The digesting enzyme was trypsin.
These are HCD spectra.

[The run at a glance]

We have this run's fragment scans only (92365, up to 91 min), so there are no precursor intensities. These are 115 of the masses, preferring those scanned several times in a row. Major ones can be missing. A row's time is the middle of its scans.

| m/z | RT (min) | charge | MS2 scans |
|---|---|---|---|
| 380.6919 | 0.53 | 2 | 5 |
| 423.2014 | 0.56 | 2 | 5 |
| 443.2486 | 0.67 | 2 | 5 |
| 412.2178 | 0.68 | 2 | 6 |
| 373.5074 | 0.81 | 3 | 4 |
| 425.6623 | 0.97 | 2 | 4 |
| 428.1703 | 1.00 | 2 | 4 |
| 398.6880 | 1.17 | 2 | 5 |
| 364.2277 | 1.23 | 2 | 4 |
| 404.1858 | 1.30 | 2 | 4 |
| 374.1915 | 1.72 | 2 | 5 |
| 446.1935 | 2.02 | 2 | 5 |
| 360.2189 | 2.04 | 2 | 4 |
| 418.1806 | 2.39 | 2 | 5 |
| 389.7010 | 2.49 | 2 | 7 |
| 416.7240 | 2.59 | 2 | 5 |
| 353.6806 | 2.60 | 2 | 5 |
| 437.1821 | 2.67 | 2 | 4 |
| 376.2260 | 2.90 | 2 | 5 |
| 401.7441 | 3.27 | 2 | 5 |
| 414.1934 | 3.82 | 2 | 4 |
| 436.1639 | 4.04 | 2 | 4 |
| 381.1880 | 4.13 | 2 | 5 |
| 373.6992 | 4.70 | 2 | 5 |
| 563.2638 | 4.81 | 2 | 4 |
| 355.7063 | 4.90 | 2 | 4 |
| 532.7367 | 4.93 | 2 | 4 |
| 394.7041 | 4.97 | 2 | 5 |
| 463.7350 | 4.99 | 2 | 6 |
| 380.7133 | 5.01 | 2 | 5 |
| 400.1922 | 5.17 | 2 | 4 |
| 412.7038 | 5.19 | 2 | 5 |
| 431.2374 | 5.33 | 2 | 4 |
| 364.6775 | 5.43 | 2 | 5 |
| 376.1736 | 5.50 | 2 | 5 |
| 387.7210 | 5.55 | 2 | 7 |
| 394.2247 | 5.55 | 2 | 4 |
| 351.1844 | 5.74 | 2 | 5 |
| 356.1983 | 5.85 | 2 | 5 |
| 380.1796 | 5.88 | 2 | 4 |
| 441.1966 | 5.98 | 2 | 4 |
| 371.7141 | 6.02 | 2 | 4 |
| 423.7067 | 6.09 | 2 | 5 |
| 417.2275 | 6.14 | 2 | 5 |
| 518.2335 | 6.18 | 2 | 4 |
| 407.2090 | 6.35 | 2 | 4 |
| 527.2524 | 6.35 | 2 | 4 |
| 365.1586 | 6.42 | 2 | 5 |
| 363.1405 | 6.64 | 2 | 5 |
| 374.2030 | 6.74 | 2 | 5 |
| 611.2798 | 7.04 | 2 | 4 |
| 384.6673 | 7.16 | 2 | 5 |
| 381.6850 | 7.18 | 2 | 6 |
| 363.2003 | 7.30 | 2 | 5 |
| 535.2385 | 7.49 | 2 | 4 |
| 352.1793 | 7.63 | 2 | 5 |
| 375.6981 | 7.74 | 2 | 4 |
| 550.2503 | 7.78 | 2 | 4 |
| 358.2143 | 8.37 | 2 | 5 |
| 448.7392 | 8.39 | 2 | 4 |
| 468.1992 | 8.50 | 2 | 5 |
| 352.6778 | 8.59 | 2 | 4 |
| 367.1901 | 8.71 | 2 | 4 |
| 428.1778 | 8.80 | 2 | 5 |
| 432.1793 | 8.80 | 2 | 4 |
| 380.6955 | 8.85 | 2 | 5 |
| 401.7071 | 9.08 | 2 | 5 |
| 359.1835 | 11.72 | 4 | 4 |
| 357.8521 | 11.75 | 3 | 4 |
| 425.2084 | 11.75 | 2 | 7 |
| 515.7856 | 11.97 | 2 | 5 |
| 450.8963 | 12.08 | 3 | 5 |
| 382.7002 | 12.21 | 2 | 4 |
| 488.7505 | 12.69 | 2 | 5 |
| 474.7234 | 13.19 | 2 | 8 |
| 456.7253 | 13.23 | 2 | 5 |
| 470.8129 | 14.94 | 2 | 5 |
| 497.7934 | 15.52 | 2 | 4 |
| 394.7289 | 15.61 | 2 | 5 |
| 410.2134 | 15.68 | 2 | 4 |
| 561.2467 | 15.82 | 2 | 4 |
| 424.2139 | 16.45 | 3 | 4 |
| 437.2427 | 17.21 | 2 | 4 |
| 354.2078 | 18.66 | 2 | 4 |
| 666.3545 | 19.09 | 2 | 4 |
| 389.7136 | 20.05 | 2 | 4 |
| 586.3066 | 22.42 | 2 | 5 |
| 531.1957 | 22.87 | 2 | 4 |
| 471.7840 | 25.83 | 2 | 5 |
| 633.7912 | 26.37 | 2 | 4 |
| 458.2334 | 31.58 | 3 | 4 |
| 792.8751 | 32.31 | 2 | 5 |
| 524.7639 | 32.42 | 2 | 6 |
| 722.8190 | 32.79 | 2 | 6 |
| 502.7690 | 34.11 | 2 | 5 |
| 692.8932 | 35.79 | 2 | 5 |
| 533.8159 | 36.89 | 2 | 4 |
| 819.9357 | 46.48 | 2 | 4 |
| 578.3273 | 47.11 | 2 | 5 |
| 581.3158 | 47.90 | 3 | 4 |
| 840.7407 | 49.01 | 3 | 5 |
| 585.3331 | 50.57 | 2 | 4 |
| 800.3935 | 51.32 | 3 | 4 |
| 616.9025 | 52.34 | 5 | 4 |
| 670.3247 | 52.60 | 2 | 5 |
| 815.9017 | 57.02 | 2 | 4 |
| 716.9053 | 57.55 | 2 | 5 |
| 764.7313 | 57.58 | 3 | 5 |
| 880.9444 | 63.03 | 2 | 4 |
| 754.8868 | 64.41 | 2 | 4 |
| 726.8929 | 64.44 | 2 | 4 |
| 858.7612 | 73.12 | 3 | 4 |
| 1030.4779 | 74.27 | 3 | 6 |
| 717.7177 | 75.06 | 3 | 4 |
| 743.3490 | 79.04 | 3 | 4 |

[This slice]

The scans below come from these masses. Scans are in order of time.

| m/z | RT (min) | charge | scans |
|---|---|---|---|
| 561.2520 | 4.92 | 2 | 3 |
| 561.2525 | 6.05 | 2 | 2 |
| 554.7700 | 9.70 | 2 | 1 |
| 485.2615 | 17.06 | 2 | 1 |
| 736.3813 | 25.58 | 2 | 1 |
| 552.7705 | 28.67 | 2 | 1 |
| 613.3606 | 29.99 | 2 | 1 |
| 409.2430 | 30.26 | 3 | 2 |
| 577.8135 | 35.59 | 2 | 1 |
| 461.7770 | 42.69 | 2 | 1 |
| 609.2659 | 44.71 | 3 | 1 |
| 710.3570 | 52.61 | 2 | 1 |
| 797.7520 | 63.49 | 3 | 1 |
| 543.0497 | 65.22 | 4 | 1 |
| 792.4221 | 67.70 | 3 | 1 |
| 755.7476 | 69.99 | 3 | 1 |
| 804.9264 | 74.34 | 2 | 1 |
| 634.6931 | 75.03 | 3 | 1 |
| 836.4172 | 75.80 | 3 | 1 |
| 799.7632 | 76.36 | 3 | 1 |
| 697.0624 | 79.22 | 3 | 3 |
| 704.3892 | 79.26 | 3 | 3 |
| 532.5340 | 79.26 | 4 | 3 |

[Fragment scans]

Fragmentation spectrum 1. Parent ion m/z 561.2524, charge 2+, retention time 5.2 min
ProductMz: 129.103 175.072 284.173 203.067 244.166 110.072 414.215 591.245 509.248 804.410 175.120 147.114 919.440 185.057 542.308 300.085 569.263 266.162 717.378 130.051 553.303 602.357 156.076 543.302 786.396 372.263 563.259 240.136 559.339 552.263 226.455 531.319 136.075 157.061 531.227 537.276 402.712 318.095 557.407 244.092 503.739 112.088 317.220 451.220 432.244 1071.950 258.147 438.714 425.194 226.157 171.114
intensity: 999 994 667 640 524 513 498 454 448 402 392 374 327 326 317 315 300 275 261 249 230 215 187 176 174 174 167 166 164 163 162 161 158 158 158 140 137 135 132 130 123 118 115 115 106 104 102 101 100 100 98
Leading candidate: DSDSDTEKPK
Match probability: 0.99
Identified fragments:
  147.114 y1+ +K
  244.166 y2+ +P
  372.263 y3+ +K
  602.357 y5+ +TE
  717.378 y6+ +D
  804.410 y7+ +S
  402.712 y7++
  919.440 y8+ +D
  503.739 y9++ +S
  203.067 b2+ +DS
  318.095 b3+ +D
  129.103 y1-H2O+
  226.157 y2-H2O+
  786.396 y7-H2O+
  451.220 y8-H2O++
  185.057 b2-H2O+
  300.085 b3-H2O+
  175.072 a2+

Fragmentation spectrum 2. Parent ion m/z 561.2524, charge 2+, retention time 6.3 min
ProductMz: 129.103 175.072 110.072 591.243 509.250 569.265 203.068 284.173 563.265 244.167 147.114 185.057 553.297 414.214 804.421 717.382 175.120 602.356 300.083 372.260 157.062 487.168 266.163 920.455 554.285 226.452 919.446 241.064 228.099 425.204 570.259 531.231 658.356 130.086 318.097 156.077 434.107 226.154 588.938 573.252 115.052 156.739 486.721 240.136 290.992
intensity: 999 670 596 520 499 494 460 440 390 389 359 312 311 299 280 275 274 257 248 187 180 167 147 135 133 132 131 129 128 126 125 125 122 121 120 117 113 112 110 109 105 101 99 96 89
Same precursor as scan 1. Shared peaks include scan 1's b3+, y1+, y2+, y3+, y5+, y6+, y7+ and y8+.
Leading candidate: DSDSDTEKPK
Match probability: 0.99
Identified fragments:
  147.114 y1+ +K
  244.167 y2+ +P
  372.260 y3+ +K
  602.356 y5+ +TE
  717.382 y6+ +D
  804.421 y7+ +S
  919.446 y8+ +D
  203.068 b2+ +DS
  318.097 b3+ +D
  129.103 y1-H2O+
  130.086 y1-NH3+
  185.057 b2-H2O+
  300.083 b3-H2O+
  175.072 a2+
  920.455 y8+ 13C

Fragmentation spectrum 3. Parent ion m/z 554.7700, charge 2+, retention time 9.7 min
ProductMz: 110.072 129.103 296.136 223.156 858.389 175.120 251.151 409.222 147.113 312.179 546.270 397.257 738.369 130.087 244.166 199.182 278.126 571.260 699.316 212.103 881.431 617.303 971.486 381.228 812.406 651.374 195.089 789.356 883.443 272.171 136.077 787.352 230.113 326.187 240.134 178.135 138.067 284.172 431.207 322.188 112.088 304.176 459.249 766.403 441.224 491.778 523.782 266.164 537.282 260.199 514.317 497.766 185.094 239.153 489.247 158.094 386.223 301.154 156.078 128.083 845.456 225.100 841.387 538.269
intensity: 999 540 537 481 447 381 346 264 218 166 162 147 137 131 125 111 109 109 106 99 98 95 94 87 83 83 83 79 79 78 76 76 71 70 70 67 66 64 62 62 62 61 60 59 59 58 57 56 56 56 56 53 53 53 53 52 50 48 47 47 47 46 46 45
Leading candidate: HIASGMEHAR
Match probability: 0.98
Identified fragments:
  175.120 y1+ +R
  787.352 y7+
  858.389 y8+ +A
  971.486 y9+ +I
  251.151 b2+ +HI
  322.188 b3+ +A
  409.222 b4+ +S
  158.094 y1-NH3+
  304.176 b3-H2O+
  223.156 a2+
  381.228 a4+
  110.072 immonium H
  112.088 immonium R-NH3

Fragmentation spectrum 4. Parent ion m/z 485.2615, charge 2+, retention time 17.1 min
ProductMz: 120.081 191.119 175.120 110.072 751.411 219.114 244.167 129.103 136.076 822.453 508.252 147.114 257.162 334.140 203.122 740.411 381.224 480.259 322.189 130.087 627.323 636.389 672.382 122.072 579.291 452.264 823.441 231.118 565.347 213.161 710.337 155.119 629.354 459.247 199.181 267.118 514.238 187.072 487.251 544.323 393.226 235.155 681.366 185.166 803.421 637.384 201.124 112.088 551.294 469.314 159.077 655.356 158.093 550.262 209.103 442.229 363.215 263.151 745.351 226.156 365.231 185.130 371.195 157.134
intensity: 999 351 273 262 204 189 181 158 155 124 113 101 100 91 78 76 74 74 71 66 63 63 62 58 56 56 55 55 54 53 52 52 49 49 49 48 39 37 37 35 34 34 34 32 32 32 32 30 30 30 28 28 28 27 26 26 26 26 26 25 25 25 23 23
Leading candidate: FADALAHPK
Match probability: 0.99
Identified fragments:
  147.114 y1+ +K
  244.167 y2+ +P
  381.224 y3+ +H
  452.264 y4+ +A
  565.347 y5+ +L
  636.389 y6+ +A
  751.411 y7+ +D
  822.453 y8+ +A
  219.114 b2+ +FA
  334.140 b3+ +D
  129.103 y1-H2O+
  130.087 y1-NH3+
  226.156 y2-H2O+
  363.215 y3-H2O+
  191.119 a2+
  157.134 internal AL-CO
  159.077 internal AD-CO
  185.130 internal AL
  187.072 internal AD
  209.103 internal AH
  322.189 internal LAH
  371.195 internal ADAL
  393.226 internal ALAH
  110.072 immonium H
  120.081 immonium F
Probable co-eluting peptide: VMILSHDR, charge 2, m/z 485.76; its peaks: y1+ 175.120, b2+ 231.118, y4+ 514.238, b5+ 544.323, y5+ 627.323, y6+ 740.411

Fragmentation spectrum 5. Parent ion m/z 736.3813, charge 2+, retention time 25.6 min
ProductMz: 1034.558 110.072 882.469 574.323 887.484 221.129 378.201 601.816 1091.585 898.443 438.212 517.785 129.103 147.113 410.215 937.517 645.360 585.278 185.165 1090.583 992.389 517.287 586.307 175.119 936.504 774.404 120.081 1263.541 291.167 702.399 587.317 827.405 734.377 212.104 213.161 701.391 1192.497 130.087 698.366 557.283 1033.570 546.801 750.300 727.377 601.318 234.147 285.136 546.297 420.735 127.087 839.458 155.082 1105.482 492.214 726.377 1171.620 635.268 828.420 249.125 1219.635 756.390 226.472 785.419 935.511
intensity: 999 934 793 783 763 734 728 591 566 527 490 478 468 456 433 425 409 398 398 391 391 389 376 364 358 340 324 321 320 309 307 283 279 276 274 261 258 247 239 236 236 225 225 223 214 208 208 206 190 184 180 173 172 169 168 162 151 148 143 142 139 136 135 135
Leading candidate: ATGAHFLEAPVSGSK
Match probability: 0.99
Identified fragments:
  147.113 y1+ +K
  234.147 y2+ +S
  291.167 y3+ +G
  378.201 y4+ +S
  574.323 y6+ +PV
  645.360 y7+ +A
  774.404 y8+ +E
  887.484 y9+ +L
  1034.558 y10+ +F
  517.785 y10++
  1171.620 y11+ +H
  586.307 y11++
  438.212 b5+
  585.278 b6+ +F
  698.366 b7+ +L
  827.405 b8+ +E
  898.443 b9+ +A
  129.103 y1-H2O+
  130.087 y1-NH3+
  756.390 y8-H2O+
  155.082 b2-H2O+
  212.104 b3-H2O+
  410.215 a5+
  557.283 a6+
  727.377 prec-H2O++
  285.136 internal HF
  110.072 immonium H
  120.081 immonium F
Probable co-eluting peptide: FSQEVPPTPGQSAK, charge 2, m/z 736.87; its peaks: b4+ 492.214, y6+ 587.317, y8+ 785.419, y9+ 882.469

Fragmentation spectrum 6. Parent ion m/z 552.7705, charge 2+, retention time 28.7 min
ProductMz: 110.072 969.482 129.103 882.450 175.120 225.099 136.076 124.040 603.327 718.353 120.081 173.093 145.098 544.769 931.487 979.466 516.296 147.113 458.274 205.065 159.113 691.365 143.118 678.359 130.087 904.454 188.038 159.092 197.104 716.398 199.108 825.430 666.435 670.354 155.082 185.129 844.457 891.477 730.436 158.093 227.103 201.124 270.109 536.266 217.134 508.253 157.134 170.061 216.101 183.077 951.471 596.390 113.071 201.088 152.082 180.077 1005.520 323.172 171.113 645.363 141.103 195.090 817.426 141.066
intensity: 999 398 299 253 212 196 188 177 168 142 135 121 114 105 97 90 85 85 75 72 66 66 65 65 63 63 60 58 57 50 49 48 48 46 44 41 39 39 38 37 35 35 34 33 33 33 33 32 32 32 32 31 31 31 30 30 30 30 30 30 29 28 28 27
Leading candidate: EASVDSPPFR
Match probability: 0.99
Identified fragments:
  175.120 y1+ +R
  516.296 y4+ +PPF
  603.327 y5+ +S
  718.353 y6+ +D
  817.426 y7+ +V
  904.454 y8+ +S
  201.088 b2+ +EA
  158.093 y1-NH3+
  183.077 b2-H2O+
  270.109 b3-H2O+
  173.093 a2+
  120.081 immonium F

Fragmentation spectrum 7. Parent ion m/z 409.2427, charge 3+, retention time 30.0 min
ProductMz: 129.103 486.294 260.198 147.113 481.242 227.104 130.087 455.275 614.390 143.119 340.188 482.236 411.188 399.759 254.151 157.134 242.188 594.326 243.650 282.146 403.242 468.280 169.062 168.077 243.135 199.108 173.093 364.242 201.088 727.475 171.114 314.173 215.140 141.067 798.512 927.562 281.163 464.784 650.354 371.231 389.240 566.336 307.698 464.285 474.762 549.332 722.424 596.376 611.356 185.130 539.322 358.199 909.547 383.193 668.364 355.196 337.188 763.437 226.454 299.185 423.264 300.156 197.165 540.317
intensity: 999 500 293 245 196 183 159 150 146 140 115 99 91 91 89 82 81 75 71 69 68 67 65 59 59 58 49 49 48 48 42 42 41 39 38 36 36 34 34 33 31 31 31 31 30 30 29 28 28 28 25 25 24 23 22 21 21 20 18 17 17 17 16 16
Leading candidate: QGLEALKPELK
Match probability: 0.99
Identified fragments:
  147.113 y1+ +K
  260.198 y2+ +L
  389.240 y3+ +E
  486.294 y4+ +P
  243.650 y4++
  614.390 y5+ +K
  307.698 y5++
  727.475 y6+ +L
  364.242 y6++
  798.512 y7+ +A
  399.759 y7++
  927.562 y8+ +E
  464.285 y8++
  549.332 y10++ +GL
  129.103 y1-H2O+
  130.087 y1-NH3+
  242.188 y2-H2O+
  371.231 y3-H2O+
  468.280 y4-H2O+
  596.376 y5-H2O+
  299.185 y5-NH3++
  909.547 y8-H2O+
  455.275 y8-H2O++
  168.077 b2-H2O+
  169.062 b2-NH3+
  281.163 b3-H2O+
  282.146 b3-NH3+
  411.188 b4-NH3+
  481.242 b5-H2O+
  594.326 b6-H2O+
  722.424 b7-H2O+
  474.762 b9-H2O++
  403.242 prec-H2O+++
  143.119 internal GL-CO
  157.134 internal AL-CO
  171.114 internal GL
  173.093 internal EA-CO
  185.130 internal AL
  199.108 internal PE-CO
  201.088 internal EA
  215.140 internal LE-CO
  227.104 internal PE
  243.135 internal LE
  300.156 internal GLE
  314.173 internal LEA
  337.188 internal KPE-H2O
  340.188 internal PEL
  355.196 internal KPE
  464.784 y8++ 13C

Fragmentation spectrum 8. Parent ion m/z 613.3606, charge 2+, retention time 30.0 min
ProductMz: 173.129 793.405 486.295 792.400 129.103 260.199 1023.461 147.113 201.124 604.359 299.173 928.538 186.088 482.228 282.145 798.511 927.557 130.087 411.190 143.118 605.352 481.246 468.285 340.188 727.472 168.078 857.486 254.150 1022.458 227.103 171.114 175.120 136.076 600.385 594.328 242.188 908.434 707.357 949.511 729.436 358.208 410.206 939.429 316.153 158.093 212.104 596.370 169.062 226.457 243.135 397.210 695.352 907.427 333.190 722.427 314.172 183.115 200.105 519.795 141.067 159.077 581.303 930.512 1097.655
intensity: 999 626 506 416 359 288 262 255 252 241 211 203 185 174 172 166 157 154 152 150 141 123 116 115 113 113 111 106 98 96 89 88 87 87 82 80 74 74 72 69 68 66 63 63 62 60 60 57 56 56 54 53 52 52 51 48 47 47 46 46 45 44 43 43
Same neutral mass as scan 7, in a different charge state and at about the same time. The peaks in common include that scan's y1+, y2+, y4+, y6+, y7+ and y8+.
Leading candidate: QGLEALKPELK
Match probability: 0.99
Identified fragments:
  147.113 y1+ +K
  260.199 y2+ +L
  486.295 y4+ +PE
  727.472 y6+ +LK
  798.511 y7+ +A
  927.557 y8+ +E
  1097.655 y10+ +GL
  186.088 b2+ +QG
  299.173 b3+ +L
  129.103 y1-H2O+
  130.087 y1-NH3+
  242.188 y2-H2O+
  468.285 y4-H2O+
  168.078 b2-H2O+
  169.062 b2-NH3+
  282.145 b3-NH3+
  410.206 b4-H2O+
  411.190 b4-NH3+
  481.246 b5-H2O+
  482.228 b5-NH3+
  594.328 b6-H2O+
  722.427 b7-H2O+
  949.511 b9-NH3+
  158.093 a2+
  604.359 prec-H2O++
  314.172 internal LEA
  340.188 internal PEL

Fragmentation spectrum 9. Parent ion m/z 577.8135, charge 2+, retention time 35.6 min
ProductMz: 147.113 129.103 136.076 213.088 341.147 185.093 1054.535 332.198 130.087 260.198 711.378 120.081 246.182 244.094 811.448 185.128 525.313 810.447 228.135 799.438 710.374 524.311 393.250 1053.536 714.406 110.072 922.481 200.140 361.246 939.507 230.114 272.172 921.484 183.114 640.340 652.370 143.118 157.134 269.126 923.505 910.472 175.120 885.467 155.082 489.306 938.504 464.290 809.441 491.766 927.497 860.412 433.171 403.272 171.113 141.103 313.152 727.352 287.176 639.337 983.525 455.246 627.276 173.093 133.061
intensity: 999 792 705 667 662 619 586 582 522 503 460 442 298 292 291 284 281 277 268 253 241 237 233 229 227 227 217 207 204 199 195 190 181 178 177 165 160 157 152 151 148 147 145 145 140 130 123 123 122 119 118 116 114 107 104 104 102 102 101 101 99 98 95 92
Leading candidate: AGVQFYTQIK
Match probability: 0.99
Identified fragments:
  147.113 y1+ +K
  260.198 y2+ +I
  489.306 y4+ +TQ
  652.370 y5+ +Y
  799.438 y6+ +F
  927.497 y7+ +Q
  228.135 b3+ +AGV
  129.103 y1-H2O+
  130.087 y1-NH3+
  910.472 y7-NH3+
  455.246 y7-H2O++
  200.140 a3+
  120.081 immonium F
  136.076 immonium Y

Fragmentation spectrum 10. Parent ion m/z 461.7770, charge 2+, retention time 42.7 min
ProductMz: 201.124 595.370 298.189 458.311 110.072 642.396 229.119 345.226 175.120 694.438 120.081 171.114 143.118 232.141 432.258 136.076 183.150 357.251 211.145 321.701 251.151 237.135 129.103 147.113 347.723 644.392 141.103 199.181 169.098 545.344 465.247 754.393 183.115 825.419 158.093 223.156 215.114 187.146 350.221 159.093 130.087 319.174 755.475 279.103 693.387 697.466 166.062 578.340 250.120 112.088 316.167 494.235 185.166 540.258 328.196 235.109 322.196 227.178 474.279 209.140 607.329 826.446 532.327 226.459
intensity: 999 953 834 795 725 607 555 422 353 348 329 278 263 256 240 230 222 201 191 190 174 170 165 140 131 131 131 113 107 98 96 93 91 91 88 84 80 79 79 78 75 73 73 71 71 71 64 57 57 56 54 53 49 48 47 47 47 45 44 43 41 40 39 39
Leading candidate: DLVHLLGR
Match probability: 0.99
Identified fragments:
  175.120 y1+ +R
  232.141 y2+ +G
  345.226 y3+ +L
  458.311 y4+ +L
  595.370 y5+ +H
  298.189 y5++
  694.438 y6+ +V
  347.723 y6++
  229.119 b2+ +DL
  465.247 b4+ +VH
  158.093 y1-NH3+
  215.114 y2-NH3+
  328.196 y3-NH3+
  201.124 a2+
  143.118 internal LG-CO
  171.114 internal LG
  199.181 internal LL-CO
  209.140 internal VH-CO
  223.156 internal HL-CO
  227.178 internal LL
  237.135 internal VH
  251.151 internal HL
  350.221 internal LVH
  110.072 immonium H
  112.088 immonium R-NH3

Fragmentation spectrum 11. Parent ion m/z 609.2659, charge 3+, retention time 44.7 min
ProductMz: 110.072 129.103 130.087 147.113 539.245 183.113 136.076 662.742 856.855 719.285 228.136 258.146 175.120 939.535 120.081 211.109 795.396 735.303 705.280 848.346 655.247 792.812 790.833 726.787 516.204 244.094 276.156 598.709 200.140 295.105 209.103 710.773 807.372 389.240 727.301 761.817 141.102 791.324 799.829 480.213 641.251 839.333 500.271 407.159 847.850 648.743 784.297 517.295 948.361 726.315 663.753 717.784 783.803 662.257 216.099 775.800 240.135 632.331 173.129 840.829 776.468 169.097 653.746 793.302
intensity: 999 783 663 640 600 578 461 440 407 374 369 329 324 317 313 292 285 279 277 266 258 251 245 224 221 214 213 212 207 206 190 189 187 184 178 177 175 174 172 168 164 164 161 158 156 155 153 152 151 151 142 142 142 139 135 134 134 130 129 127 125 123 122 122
Leading candidate: LNESTGYIDYDQLEK and a calcium ion in place of two protons (+37.947 Da), position not fixed by the fragments
Match probability: 0.90
Identified fragments:
  147.113 y1+ +K
  276.156 y2+ +E
  389.240 y3+ +L
  517.295 y4+ +Q
  632.331 y5+ +D
  795.396 y6+ +Y
  948.361 y7+ +D[+37.9469]
  735.303 y12++
  799.829 y13++ +E
  856.855 y14++ +N
  228.136 b2+ +LN
  129.103 y1-H2O+
  130.087 y1-NH3+
  258.146 y2-H2O+
  500.271 y4-NH3+
  726.315 y12-H2O++
  726.787 y12-NH3++
  790.833 y13-H2O++
  791.324 y13-NH3++
  847.850 y14-H2O++
  848.346 y14-NH3++
  211.109 b2-NH3+
  200.140 a2+
  407.159 internal YDQ
  136.076 immonium Y

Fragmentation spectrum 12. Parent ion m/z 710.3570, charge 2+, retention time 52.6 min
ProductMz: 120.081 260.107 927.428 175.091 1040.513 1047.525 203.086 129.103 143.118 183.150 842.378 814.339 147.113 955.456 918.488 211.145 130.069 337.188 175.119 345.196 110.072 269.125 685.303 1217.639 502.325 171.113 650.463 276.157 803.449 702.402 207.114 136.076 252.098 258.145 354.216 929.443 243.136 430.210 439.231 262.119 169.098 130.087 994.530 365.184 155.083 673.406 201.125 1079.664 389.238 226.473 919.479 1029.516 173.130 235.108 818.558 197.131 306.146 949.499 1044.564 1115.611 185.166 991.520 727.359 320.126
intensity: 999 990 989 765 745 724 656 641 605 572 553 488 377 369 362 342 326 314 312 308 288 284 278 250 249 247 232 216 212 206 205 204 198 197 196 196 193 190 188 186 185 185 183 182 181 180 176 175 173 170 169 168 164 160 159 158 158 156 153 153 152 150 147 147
Leading candidate: MAGIEDTAELLEK
Match probability: 0.99
Identified fragments:
  147.113 y1+ +K
  276.157 y2+ +E
  389.238 y3+ +L
  502.325 y4+ +L
  702.402 y6+ +AE
  803.449 y7+ +T
  918.488 y8+ +D
  1047.525 y9+ +E
  1217.639 y11+ +GI
  203.086 b2+ +MA
  260.107 b3+ +G
  129.103 y1-H2O+
  130.087 y1-NH3+
  258.145 y2-H2O+
  1029.516 y9-H2O+
  175.091 a2+

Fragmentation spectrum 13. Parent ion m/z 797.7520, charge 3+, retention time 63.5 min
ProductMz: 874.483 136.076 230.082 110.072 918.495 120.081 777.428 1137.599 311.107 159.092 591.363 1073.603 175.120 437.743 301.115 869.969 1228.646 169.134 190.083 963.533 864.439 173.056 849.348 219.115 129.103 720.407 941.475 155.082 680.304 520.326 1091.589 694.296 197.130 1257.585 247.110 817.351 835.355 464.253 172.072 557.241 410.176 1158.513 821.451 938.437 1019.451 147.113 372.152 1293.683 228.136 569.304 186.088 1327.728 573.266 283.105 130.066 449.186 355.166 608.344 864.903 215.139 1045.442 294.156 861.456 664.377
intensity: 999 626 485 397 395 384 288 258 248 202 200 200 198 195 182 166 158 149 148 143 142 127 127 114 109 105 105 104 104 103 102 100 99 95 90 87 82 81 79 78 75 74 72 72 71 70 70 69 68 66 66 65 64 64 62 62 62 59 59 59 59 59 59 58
Leading candidate: DGQASLLLYHGVPVYNSLGM[+15.9949]LK
Match probability: 0.90
Identified fragments:
  147.113 y1+ +K
  464.253 y4+ +GM[+15.9949]L
  664.377 y6+ +SL
  941.475 y8+ +YN
  1137.599 y10+ +PV
  569.304 y10++
  1293.683 y12+ +GV
  173.056 b2+ +DG
  301.115 b3+ +Q
  372.152 b4+ +A
  864.439 b16++
  129.103 y1-H2O+
  1073.603 y10-CH4SO+
  283.105 b3-H2O+
  294.156 internal HGV
  110.072 immonium H
  136.076 immonium Y
Probable co-eluting peptide: WGSNAFHNMLVVPPGSGIVHQVNLEYLGR, charge 4, m/z 798.66; its peaks: y1+ 175.120, y8+ 963.533, y9+ 1091.589, b10+ 1158.513, y10+ 1228.646, b11+ 1257.585

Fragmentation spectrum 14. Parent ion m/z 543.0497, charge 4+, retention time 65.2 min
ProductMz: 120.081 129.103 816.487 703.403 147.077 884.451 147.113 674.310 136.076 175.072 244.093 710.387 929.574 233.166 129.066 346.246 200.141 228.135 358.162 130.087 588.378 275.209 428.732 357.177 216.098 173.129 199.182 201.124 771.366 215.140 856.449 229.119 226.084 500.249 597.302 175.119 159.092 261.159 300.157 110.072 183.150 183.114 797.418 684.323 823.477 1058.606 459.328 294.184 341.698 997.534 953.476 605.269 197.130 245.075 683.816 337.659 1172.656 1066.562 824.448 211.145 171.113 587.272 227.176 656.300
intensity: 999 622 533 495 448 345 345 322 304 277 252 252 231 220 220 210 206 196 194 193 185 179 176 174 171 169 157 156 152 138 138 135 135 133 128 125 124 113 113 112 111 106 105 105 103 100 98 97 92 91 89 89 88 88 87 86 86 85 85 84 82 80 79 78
Leading candidate: SSIDRDPLLNELLDEIAKK
Match probability: 0.99
Identified fragments:
  147.113 y1+ +K
  275.209 y2+ +K
  346.246 y3+ +A
  459.328 y4+ +I
  588.378 y5+ +E
  703.403 y6+ +D
  816.487 y7+ +L
  929.574 y8+ +L
  1058.606 y9+ +E
  1172.656 y10+ +N
  175.072 b2+ +SS
  674.310 b6+
  337.659 b6++
  771.366 b7+ +P
  884.451 b8+ +L
  997.534 b9+ +L
  129.103 y1-H2O+
  130.087 y1-NH3+
  656.300 b6-H2O+
  147.077 a2+
  357.177 internal LNE
  358.162 internal LDE
  500.249 internal IDRD

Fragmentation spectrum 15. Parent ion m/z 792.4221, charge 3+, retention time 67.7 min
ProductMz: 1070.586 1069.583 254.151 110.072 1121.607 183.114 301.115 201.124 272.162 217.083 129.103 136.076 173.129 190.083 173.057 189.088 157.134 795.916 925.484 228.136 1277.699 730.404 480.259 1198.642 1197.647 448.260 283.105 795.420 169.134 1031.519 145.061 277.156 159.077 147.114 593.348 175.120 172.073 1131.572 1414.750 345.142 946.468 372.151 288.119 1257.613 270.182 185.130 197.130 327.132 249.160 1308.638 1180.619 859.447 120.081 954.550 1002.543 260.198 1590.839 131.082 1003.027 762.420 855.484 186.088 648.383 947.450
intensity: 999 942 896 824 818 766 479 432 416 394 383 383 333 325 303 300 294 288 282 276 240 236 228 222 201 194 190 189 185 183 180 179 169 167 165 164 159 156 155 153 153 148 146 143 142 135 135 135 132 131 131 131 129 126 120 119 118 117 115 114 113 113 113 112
Against scan 13, this peptide measures about 15.99 Da lighter. The peaks in common include that scan's b2+, b3+, b4+ and y1+. Moved by the same mass: that scan's y4+ to 448.260, y6+ to 648.383, y8+ to 925.484, y10+ to 1121.607, y12+ to 1277.699.
Leading candidate: DGQASLLLYHGVPVYNSLGMLK
Match probability: 0.99
Identified fragments:
  147.114 y1+ +K
  260.198 y2+ +L
  448.260 y4+ +GM
  648.383 y6+ +SL
  762.420 y7+ +N
  925.484 y8+ +Y
  1121.607 y10+ +PV
  1277.699 y12+ +GV
  1414.750 y13+ +H
  173.057 b2+ +DG
  301.115 b3+ +Q
  372.151 b4+ +A
  129.103 y1-H2O+
  283.105 b3-H2O+
  145.061 a2+
  254.151 internal GVP
  272.162 internal ASL
  110.072 immonium H
  136.076 immonium Y

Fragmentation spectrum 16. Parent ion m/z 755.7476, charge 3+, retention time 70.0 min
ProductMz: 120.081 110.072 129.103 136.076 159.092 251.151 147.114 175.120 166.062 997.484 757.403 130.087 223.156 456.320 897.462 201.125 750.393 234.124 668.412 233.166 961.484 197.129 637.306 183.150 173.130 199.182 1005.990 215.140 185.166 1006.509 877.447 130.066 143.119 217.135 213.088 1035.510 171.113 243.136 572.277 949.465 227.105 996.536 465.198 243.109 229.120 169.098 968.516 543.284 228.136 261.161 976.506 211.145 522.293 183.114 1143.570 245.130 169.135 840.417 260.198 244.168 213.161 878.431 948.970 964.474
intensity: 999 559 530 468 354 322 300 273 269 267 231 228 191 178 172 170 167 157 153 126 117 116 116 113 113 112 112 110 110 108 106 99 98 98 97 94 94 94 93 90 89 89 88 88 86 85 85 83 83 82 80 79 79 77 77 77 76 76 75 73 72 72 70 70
Leading candidate: RGGPPGDLFVM[+15.9949]IEVLPDPVLK
Match probability: 0.90
Identified fragments:
  147.114 y1+ +K
  260.198 y2+ +L
  456.320 y4+ +PV
  637.306 b7+
  750.393 b8+ +L
  897.462 b9+ +F
  996.536 b10+ +V
  1143.570 b11+ +M[+15.9949]
  129.103 y1-H2O+
  130.087 y1-NH3+
  522.293 internal PDPVL
  120.081 immonium F

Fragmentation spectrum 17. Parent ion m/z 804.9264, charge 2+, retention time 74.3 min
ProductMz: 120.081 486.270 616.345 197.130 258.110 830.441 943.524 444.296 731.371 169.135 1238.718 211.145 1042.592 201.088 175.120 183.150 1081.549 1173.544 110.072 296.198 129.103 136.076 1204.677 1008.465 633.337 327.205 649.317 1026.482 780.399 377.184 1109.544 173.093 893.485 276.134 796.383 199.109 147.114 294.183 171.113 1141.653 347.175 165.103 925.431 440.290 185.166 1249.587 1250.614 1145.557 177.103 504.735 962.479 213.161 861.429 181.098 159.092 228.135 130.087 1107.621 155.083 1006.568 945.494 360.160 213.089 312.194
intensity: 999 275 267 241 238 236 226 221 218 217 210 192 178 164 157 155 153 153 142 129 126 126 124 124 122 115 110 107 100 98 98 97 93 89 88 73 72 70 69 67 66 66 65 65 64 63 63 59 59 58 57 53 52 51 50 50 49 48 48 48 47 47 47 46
Leading candidate: AEGFPTLLFFPAGNK
Match probability: 0.99
Identified fragments:
  147.114 y1+ +K
  486.270 y5+
  633.337 y6+ +F
  780.399 y7+ +F
  893.485 y8+ +L
  1006.568 y9+ +L
  1107.621 y10+ +T
  1204.677 y11+ +P
  201.088 b2+ +AE
  258.110 b3+ +G
  129.103 y1-H2O+
  130.087 y1-NH3+
  173.093 a2+
  294.183 internal PTL-H2O
  312.194 internal PTL
  120.081 immonium F
Probable co-eluting peptide: RM[+15.9949]PTFFETFPVVLVDGDGIVR, charge 3, m/z 804.42; its peaks: y1+ 175.120, y4+ 444.296, y6+ 616.345, b5+ 649.317, y7+ 731.371, b6+ 796.383, y8+ 830.441, b7+ 925.431, y9+ 943.524, y10+ 1042.592, b9+ 1173.544, y12+ 1238.718

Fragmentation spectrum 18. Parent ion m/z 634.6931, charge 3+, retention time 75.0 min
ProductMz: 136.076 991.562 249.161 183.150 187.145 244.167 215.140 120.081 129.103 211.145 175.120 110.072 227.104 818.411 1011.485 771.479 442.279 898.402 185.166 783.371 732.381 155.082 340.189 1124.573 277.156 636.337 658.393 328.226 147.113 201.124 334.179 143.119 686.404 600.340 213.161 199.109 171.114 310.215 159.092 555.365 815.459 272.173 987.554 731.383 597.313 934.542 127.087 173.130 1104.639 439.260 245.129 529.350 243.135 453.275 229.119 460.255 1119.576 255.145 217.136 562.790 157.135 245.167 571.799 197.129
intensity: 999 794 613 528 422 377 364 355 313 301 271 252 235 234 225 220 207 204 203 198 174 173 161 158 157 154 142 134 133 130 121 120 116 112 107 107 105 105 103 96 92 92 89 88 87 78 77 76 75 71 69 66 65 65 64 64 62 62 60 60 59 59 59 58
Leading candidate: TLLVLSGVTSLSMLQDPK
Match probability: 0.90
Identified fragments:
  147.113 y1+ +K
  244.167 y2+ +P
  600.340 y5+ +LQD
  731.383 y6+ +M
  818.411 y7+ +S
  1119.576 y10+ +TSL
  215.140 b2+ +TL
  328.226 b3+ +L
  129.103 y1-H2O+
  197.129 b2-H2O+
  310.215 b3-H2O+
  187.145 a2+

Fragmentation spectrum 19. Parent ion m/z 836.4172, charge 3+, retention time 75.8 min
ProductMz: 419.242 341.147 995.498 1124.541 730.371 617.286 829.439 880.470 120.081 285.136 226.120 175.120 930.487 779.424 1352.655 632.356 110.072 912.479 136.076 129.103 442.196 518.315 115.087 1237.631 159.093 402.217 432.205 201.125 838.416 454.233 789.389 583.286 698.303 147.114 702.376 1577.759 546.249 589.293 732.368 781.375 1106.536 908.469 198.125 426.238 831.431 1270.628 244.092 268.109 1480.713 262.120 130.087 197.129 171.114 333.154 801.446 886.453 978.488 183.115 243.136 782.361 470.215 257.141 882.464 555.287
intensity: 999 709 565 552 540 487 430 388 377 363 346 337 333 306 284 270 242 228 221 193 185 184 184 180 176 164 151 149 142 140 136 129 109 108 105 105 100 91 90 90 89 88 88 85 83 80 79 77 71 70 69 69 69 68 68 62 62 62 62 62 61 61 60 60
Leading candidate: FHFNAIVTPQDLEDTFNVPFR
Match probability: 0.99
Identified fragments:
  175.120 y1+ +R
  419.242 y3+ +PF
  518.315 y4+ +V
  632.356 y5+ +N
  779.424 y6+ +F
  880.470 y7+ +T
  995.498 y8+ +D
  1124.541 y9+ +E
  1237.631 y10+ +L
  1352.655 y11+ +D
  1480.713 y12+ +Q
  1577.759 y13+ +P
  789.389 y13++
  285.136 b2+ +FH
  432.205 b3+ +F
  546.249 b4+ +N
  617.286 b5+ +A
  730.371 b6+ +I
  829.439 b7+ +V
  930.487 b8+ +T
  1270.628 b11+ +PQD
  402.217 y3-NH3+
  1106.536 y9-H2O+
  912.479 b8-H2O+
  257.141 a2+
  589.293 a5+
  702.376 a6+
  801.446 a7+
  183.115 internal VT-H2O
  197.129 internal VP
  198.125 internal PQ-CO
  201.125 internal VT
  226.120 internal PQ
  243.136 internal LE
  244.092 internal QD
  262.120 internal FN
  341.147 internal PQD
  426.238 internal VTPQ
  442.196 internal TPQD
  454.233 internal PQDL
  470.215 internal HFNA
  698.303 internal PQDLED
  110.072 immonium H
  120.081 immonium F

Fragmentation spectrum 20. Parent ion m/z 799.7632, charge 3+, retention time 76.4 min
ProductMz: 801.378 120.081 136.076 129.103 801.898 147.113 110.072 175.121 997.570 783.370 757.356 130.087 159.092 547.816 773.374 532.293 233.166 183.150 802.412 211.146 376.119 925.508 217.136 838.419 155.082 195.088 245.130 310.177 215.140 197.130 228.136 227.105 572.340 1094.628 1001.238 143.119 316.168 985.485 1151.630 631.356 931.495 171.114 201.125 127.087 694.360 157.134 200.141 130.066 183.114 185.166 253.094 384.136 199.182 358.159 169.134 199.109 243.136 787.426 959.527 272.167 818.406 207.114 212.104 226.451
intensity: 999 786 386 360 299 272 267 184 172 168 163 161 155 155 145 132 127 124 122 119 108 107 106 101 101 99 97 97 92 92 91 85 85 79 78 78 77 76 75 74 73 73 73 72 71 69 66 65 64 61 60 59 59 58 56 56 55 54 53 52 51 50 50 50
Leading candidate: FLDTNINIPFAGPPLNTPSLQK
Match probability: 0.90
Identified fragments:
  147.113 y1+ +K
  572.340 y5+
  787.426 y7+ +NT
  997.570 y9+ +PL
  1094.628 y10+ +P
  547.816 y10++
  1151.630 y11+ +G
  818.406 b7+
  931.495 b8+ +I
  129.103 y1-H2O+
  130.087 y1-NH3+
  801.378 b7-NH3+
  233.166 a2+
  316.168 internal PFA
  120.081 immonium F

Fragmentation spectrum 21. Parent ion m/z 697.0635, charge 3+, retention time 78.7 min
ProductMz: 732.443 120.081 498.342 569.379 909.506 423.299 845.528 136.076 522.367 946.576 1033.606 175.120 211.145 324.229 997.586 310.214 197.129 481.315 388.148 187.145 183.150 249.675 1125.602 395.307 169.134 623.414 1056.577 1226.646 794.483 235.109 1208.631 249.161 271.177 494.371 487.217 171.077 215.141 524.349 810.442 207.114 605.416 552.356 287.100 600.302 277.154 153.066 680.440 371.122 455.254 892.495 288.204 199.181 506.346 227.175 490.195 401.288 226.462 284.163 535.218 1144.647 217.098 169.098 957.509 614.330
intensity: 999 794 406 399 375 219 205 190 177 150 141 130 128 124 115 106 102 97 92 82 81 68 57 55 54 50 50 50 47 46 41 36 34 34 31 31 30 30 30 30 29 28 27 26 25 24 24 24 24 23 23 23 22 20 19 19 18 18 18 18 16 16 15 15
Leading candidate: VPIIVTGNDFSTLYAPLIR
Match probability: 0.99
Identified fragments:
  175.120 y1+ +R
  288.204 y2+ +I
  401.288 y3+ +L
  498.342 y4+ +P
  249.675 y4++
  569.379 y5+ +A
  732.443 y6+ +Y
  845.528 y7+ +L
  946.576 y8+ +T
  1033.606 y9+ +S
  197.129 b2+ +VP
  310.214 b3+ +I
  423.299 b4+ +I
  522.367 b5+ +V
  623.414 b6+ +T
  680.440 b7+ +G
  794.483 b8+ +N
  909.506 b9+ +D
  1056.577 b10+ +F
  271.177 y2-NH3+
  481.315 y4-NH3+
  552.356 y5-NH3+
  1125.602 b11-H2O+
  1226.646 b12-H2O+
  169.134 a2+
  494.371 a5+
  169.098 internal AP
  183.150 internal PI-CO
  187.145 internal TL-CO
  199.181 internal II-CO
  207.114 internal FS-CO
  211.145 internal PI
  215.141 internal TL
  217.098 internal FS-H2O
  227.175 internal II
  235.109 internal FS
  249.161 internal LY-CO
  277.154 internal LY
  287.100 internal GND
  324.229 internal PII
  388.148 internal TGND
  524.349 internal PIIVT
  120.081 immonium F
  136.076 immonium Y

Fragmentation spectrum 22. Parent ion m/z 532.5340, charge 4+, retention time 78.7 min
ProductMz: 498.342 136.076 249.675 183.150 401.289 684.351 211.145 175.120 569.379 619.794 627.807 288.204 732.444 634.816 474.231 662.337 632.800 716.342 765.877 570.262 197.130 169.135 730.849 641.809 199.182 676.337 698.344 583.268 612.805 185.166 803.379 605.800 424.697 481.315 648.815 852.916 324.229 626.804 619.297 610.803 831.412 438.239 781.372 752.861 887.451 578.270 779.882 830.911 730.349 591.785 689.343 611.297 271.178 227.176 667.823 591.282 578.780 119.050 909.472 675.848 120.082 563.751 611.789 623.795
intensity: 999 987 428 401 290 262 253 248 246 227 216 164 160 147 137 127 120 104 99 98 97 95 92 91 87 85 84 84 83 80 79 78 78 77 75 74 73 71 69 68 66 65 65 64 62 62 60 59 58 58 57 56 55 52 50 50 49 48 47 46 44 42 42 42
Relative to scan 21, this peptide measures about 37.94 Da heavier. Recurring here: that scan's b2+, y1+, y2+, y3+, y4+, y4++, y5+ and y6+.
Leading candidate: VPIIVTGNDFSTLYAPLIR, carrying a calcium ion in place of two protons (+37.947 Da) at an undetermined site
Match probability: 0.90
Identified fragments:
  175.120 y1+ +R
  288.204 y2+ +I
  401.289 y3+ +L
  498.342 y4+ +P
  249.675 y4++
  569.379 y5+ +A
  732.444 y6+ +Y
  752.861 y13++
  803.379 y14++ +T
  852.916 y15++ +V
  197.130 b2+ +VP
  271.178 y2-NH3+
  481.315 y4-NH3+
  169.135 a2+
  183.150 internal PI-CO
  199.182 internal II-CO
  211.145 internal PI
  227.176 internal II
  324.229 internal PII
  120.082 immonium F
  136.076 immonium Y

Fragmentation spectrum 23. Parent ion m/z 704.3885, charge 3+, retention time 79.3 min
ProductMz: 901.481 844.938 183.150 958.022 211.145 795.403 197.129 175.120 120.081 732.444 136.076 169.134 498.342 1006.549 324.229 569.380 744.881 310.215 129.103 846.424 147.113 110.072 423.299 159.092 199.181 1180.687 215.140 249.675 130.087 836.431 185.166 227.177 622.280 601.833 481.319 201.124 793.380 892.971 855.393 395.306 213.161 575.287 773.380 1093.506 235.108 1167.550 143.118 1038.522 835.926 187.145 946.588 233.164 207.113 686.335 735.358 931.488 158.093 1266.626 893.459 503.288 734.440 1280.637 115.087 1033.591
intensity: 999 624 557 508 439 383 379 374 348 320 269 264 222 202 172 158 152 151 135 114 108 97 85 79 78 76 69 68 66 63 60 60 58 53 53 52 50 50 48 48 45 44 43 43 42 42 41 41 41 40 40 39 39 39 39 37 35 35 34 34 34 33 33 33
Against scan 21, this peptide measures about 21.97 Da heavier. The peaks in common include scan 21's b2+, b3+, b4+, y1+, y4+, y4++, y5+ and y6+. Moved by the same mass: scan 21's b9+ to 931.488.
Leading candidate: VPIIVTGNDFSTLYAPLIR, carrying a sodium ion in place of a proton (+21.982 Da) at an undetermined site
Match probability: 0.90
Identified fragments:
  175.120 y1+ +R
  498.342 y4+ +PLI
  249.675 y4++
  569.380 y5+ +A
  732.444 y6+ +Y
  1180.687 y10+
  744.881 y13++ +GND[+21.9819]
  795.403 y14++ +T
  844.938 y15++ +V
  901.481 y16++ +I
  958.022 y17++ +I
  1006.549 y18++ +P
  197.129 b2+ +VP
  310.215 b3+ +I
  423.299 b4+ +I
  931.488 b9+
  158.093 y1-NH3+
  481.319 y4-NH3+
  835.926 y15-H2O++
  836.431 y15-NH3++
  892.971 y16-NH3++
  169.134 a2+
  395.306 a4+
  183.150 internal PI-CO
  185.166 internal IV-CO
  187.145 internal TL-CO
  199.181 internal II-CO
  201.124 internal VT
  207.113 internal FS-CO
  211.145 internal PI
  213.161 internal IV
  215.140 internal TL
  227.177 internal II
  235.108 internal FS
  324.229 internal PII
  120.081 immonium F
  136.076 immonium Y

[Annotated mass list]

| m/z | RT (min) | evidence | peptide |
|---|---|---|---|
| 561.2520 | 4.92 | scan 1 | DSDSDTEKPK |
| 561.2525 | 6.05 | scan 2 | DSDSDTEKPK |
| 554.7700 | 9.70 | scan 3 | HIASGMEHAR |
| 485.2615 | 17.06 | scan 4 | FADALAHPK |
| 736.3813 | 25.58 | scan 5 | ATGAHFLEAPVSGSK |
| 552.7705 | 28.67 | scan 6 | EASVDSPPFR |
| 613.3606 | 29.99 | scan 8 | QGLEALKPELK |
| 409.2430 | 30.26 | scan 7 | QGLEALKPELK |
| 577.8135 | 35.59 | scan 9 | AGVQFYTQIK |
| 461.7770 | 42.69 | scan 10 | DLVHLLGR |
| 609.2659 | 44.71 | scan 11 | LNESTGYIDYDQLEK, carrying a calcium ion in place of two protons (+37.947 Da) at an undetermined site |
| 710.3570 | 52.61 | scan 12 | MAGIEDTAELLEK |
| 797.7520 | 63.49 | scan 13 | DGQASLLLYHGVPVYNSLGM[+15.9949]LK |
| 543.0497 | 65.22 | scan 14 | SSIDRDPLLNELLDEIAKK |
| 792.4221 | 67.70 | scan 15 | DGQASLLLYHGVPVYNSLGMLK |
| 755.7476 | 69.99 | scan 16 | RGGPPGDLFVM[+15.9949]IEVLPDPVLK |
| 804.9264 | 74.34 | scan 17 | AEGFPTLLFFPAGNK |
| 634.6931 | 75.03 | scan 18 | TLLVLSGVTSLSMLQDPK |
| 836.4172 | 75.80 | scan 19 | FHFNAIVTPQDLEDTFNVPFR |
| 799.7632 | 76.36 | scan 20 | FLDTNINIPFAGPPLNTPSLQK |
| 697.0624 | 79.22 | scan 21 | VPIIVTGNDFSTLYAPLIR |
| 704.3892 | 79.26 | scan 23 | VPIIVTGNDFSTLYAPLIR and a sodium ion in place of a proton (+21.982 Da), position not fixed by the fragments |
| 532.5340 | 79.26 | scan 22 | VPIIVTGNDFSTLYAPLIR, carrying a calcium ion in place of two protons (+37.947 Da) at an undetermined site |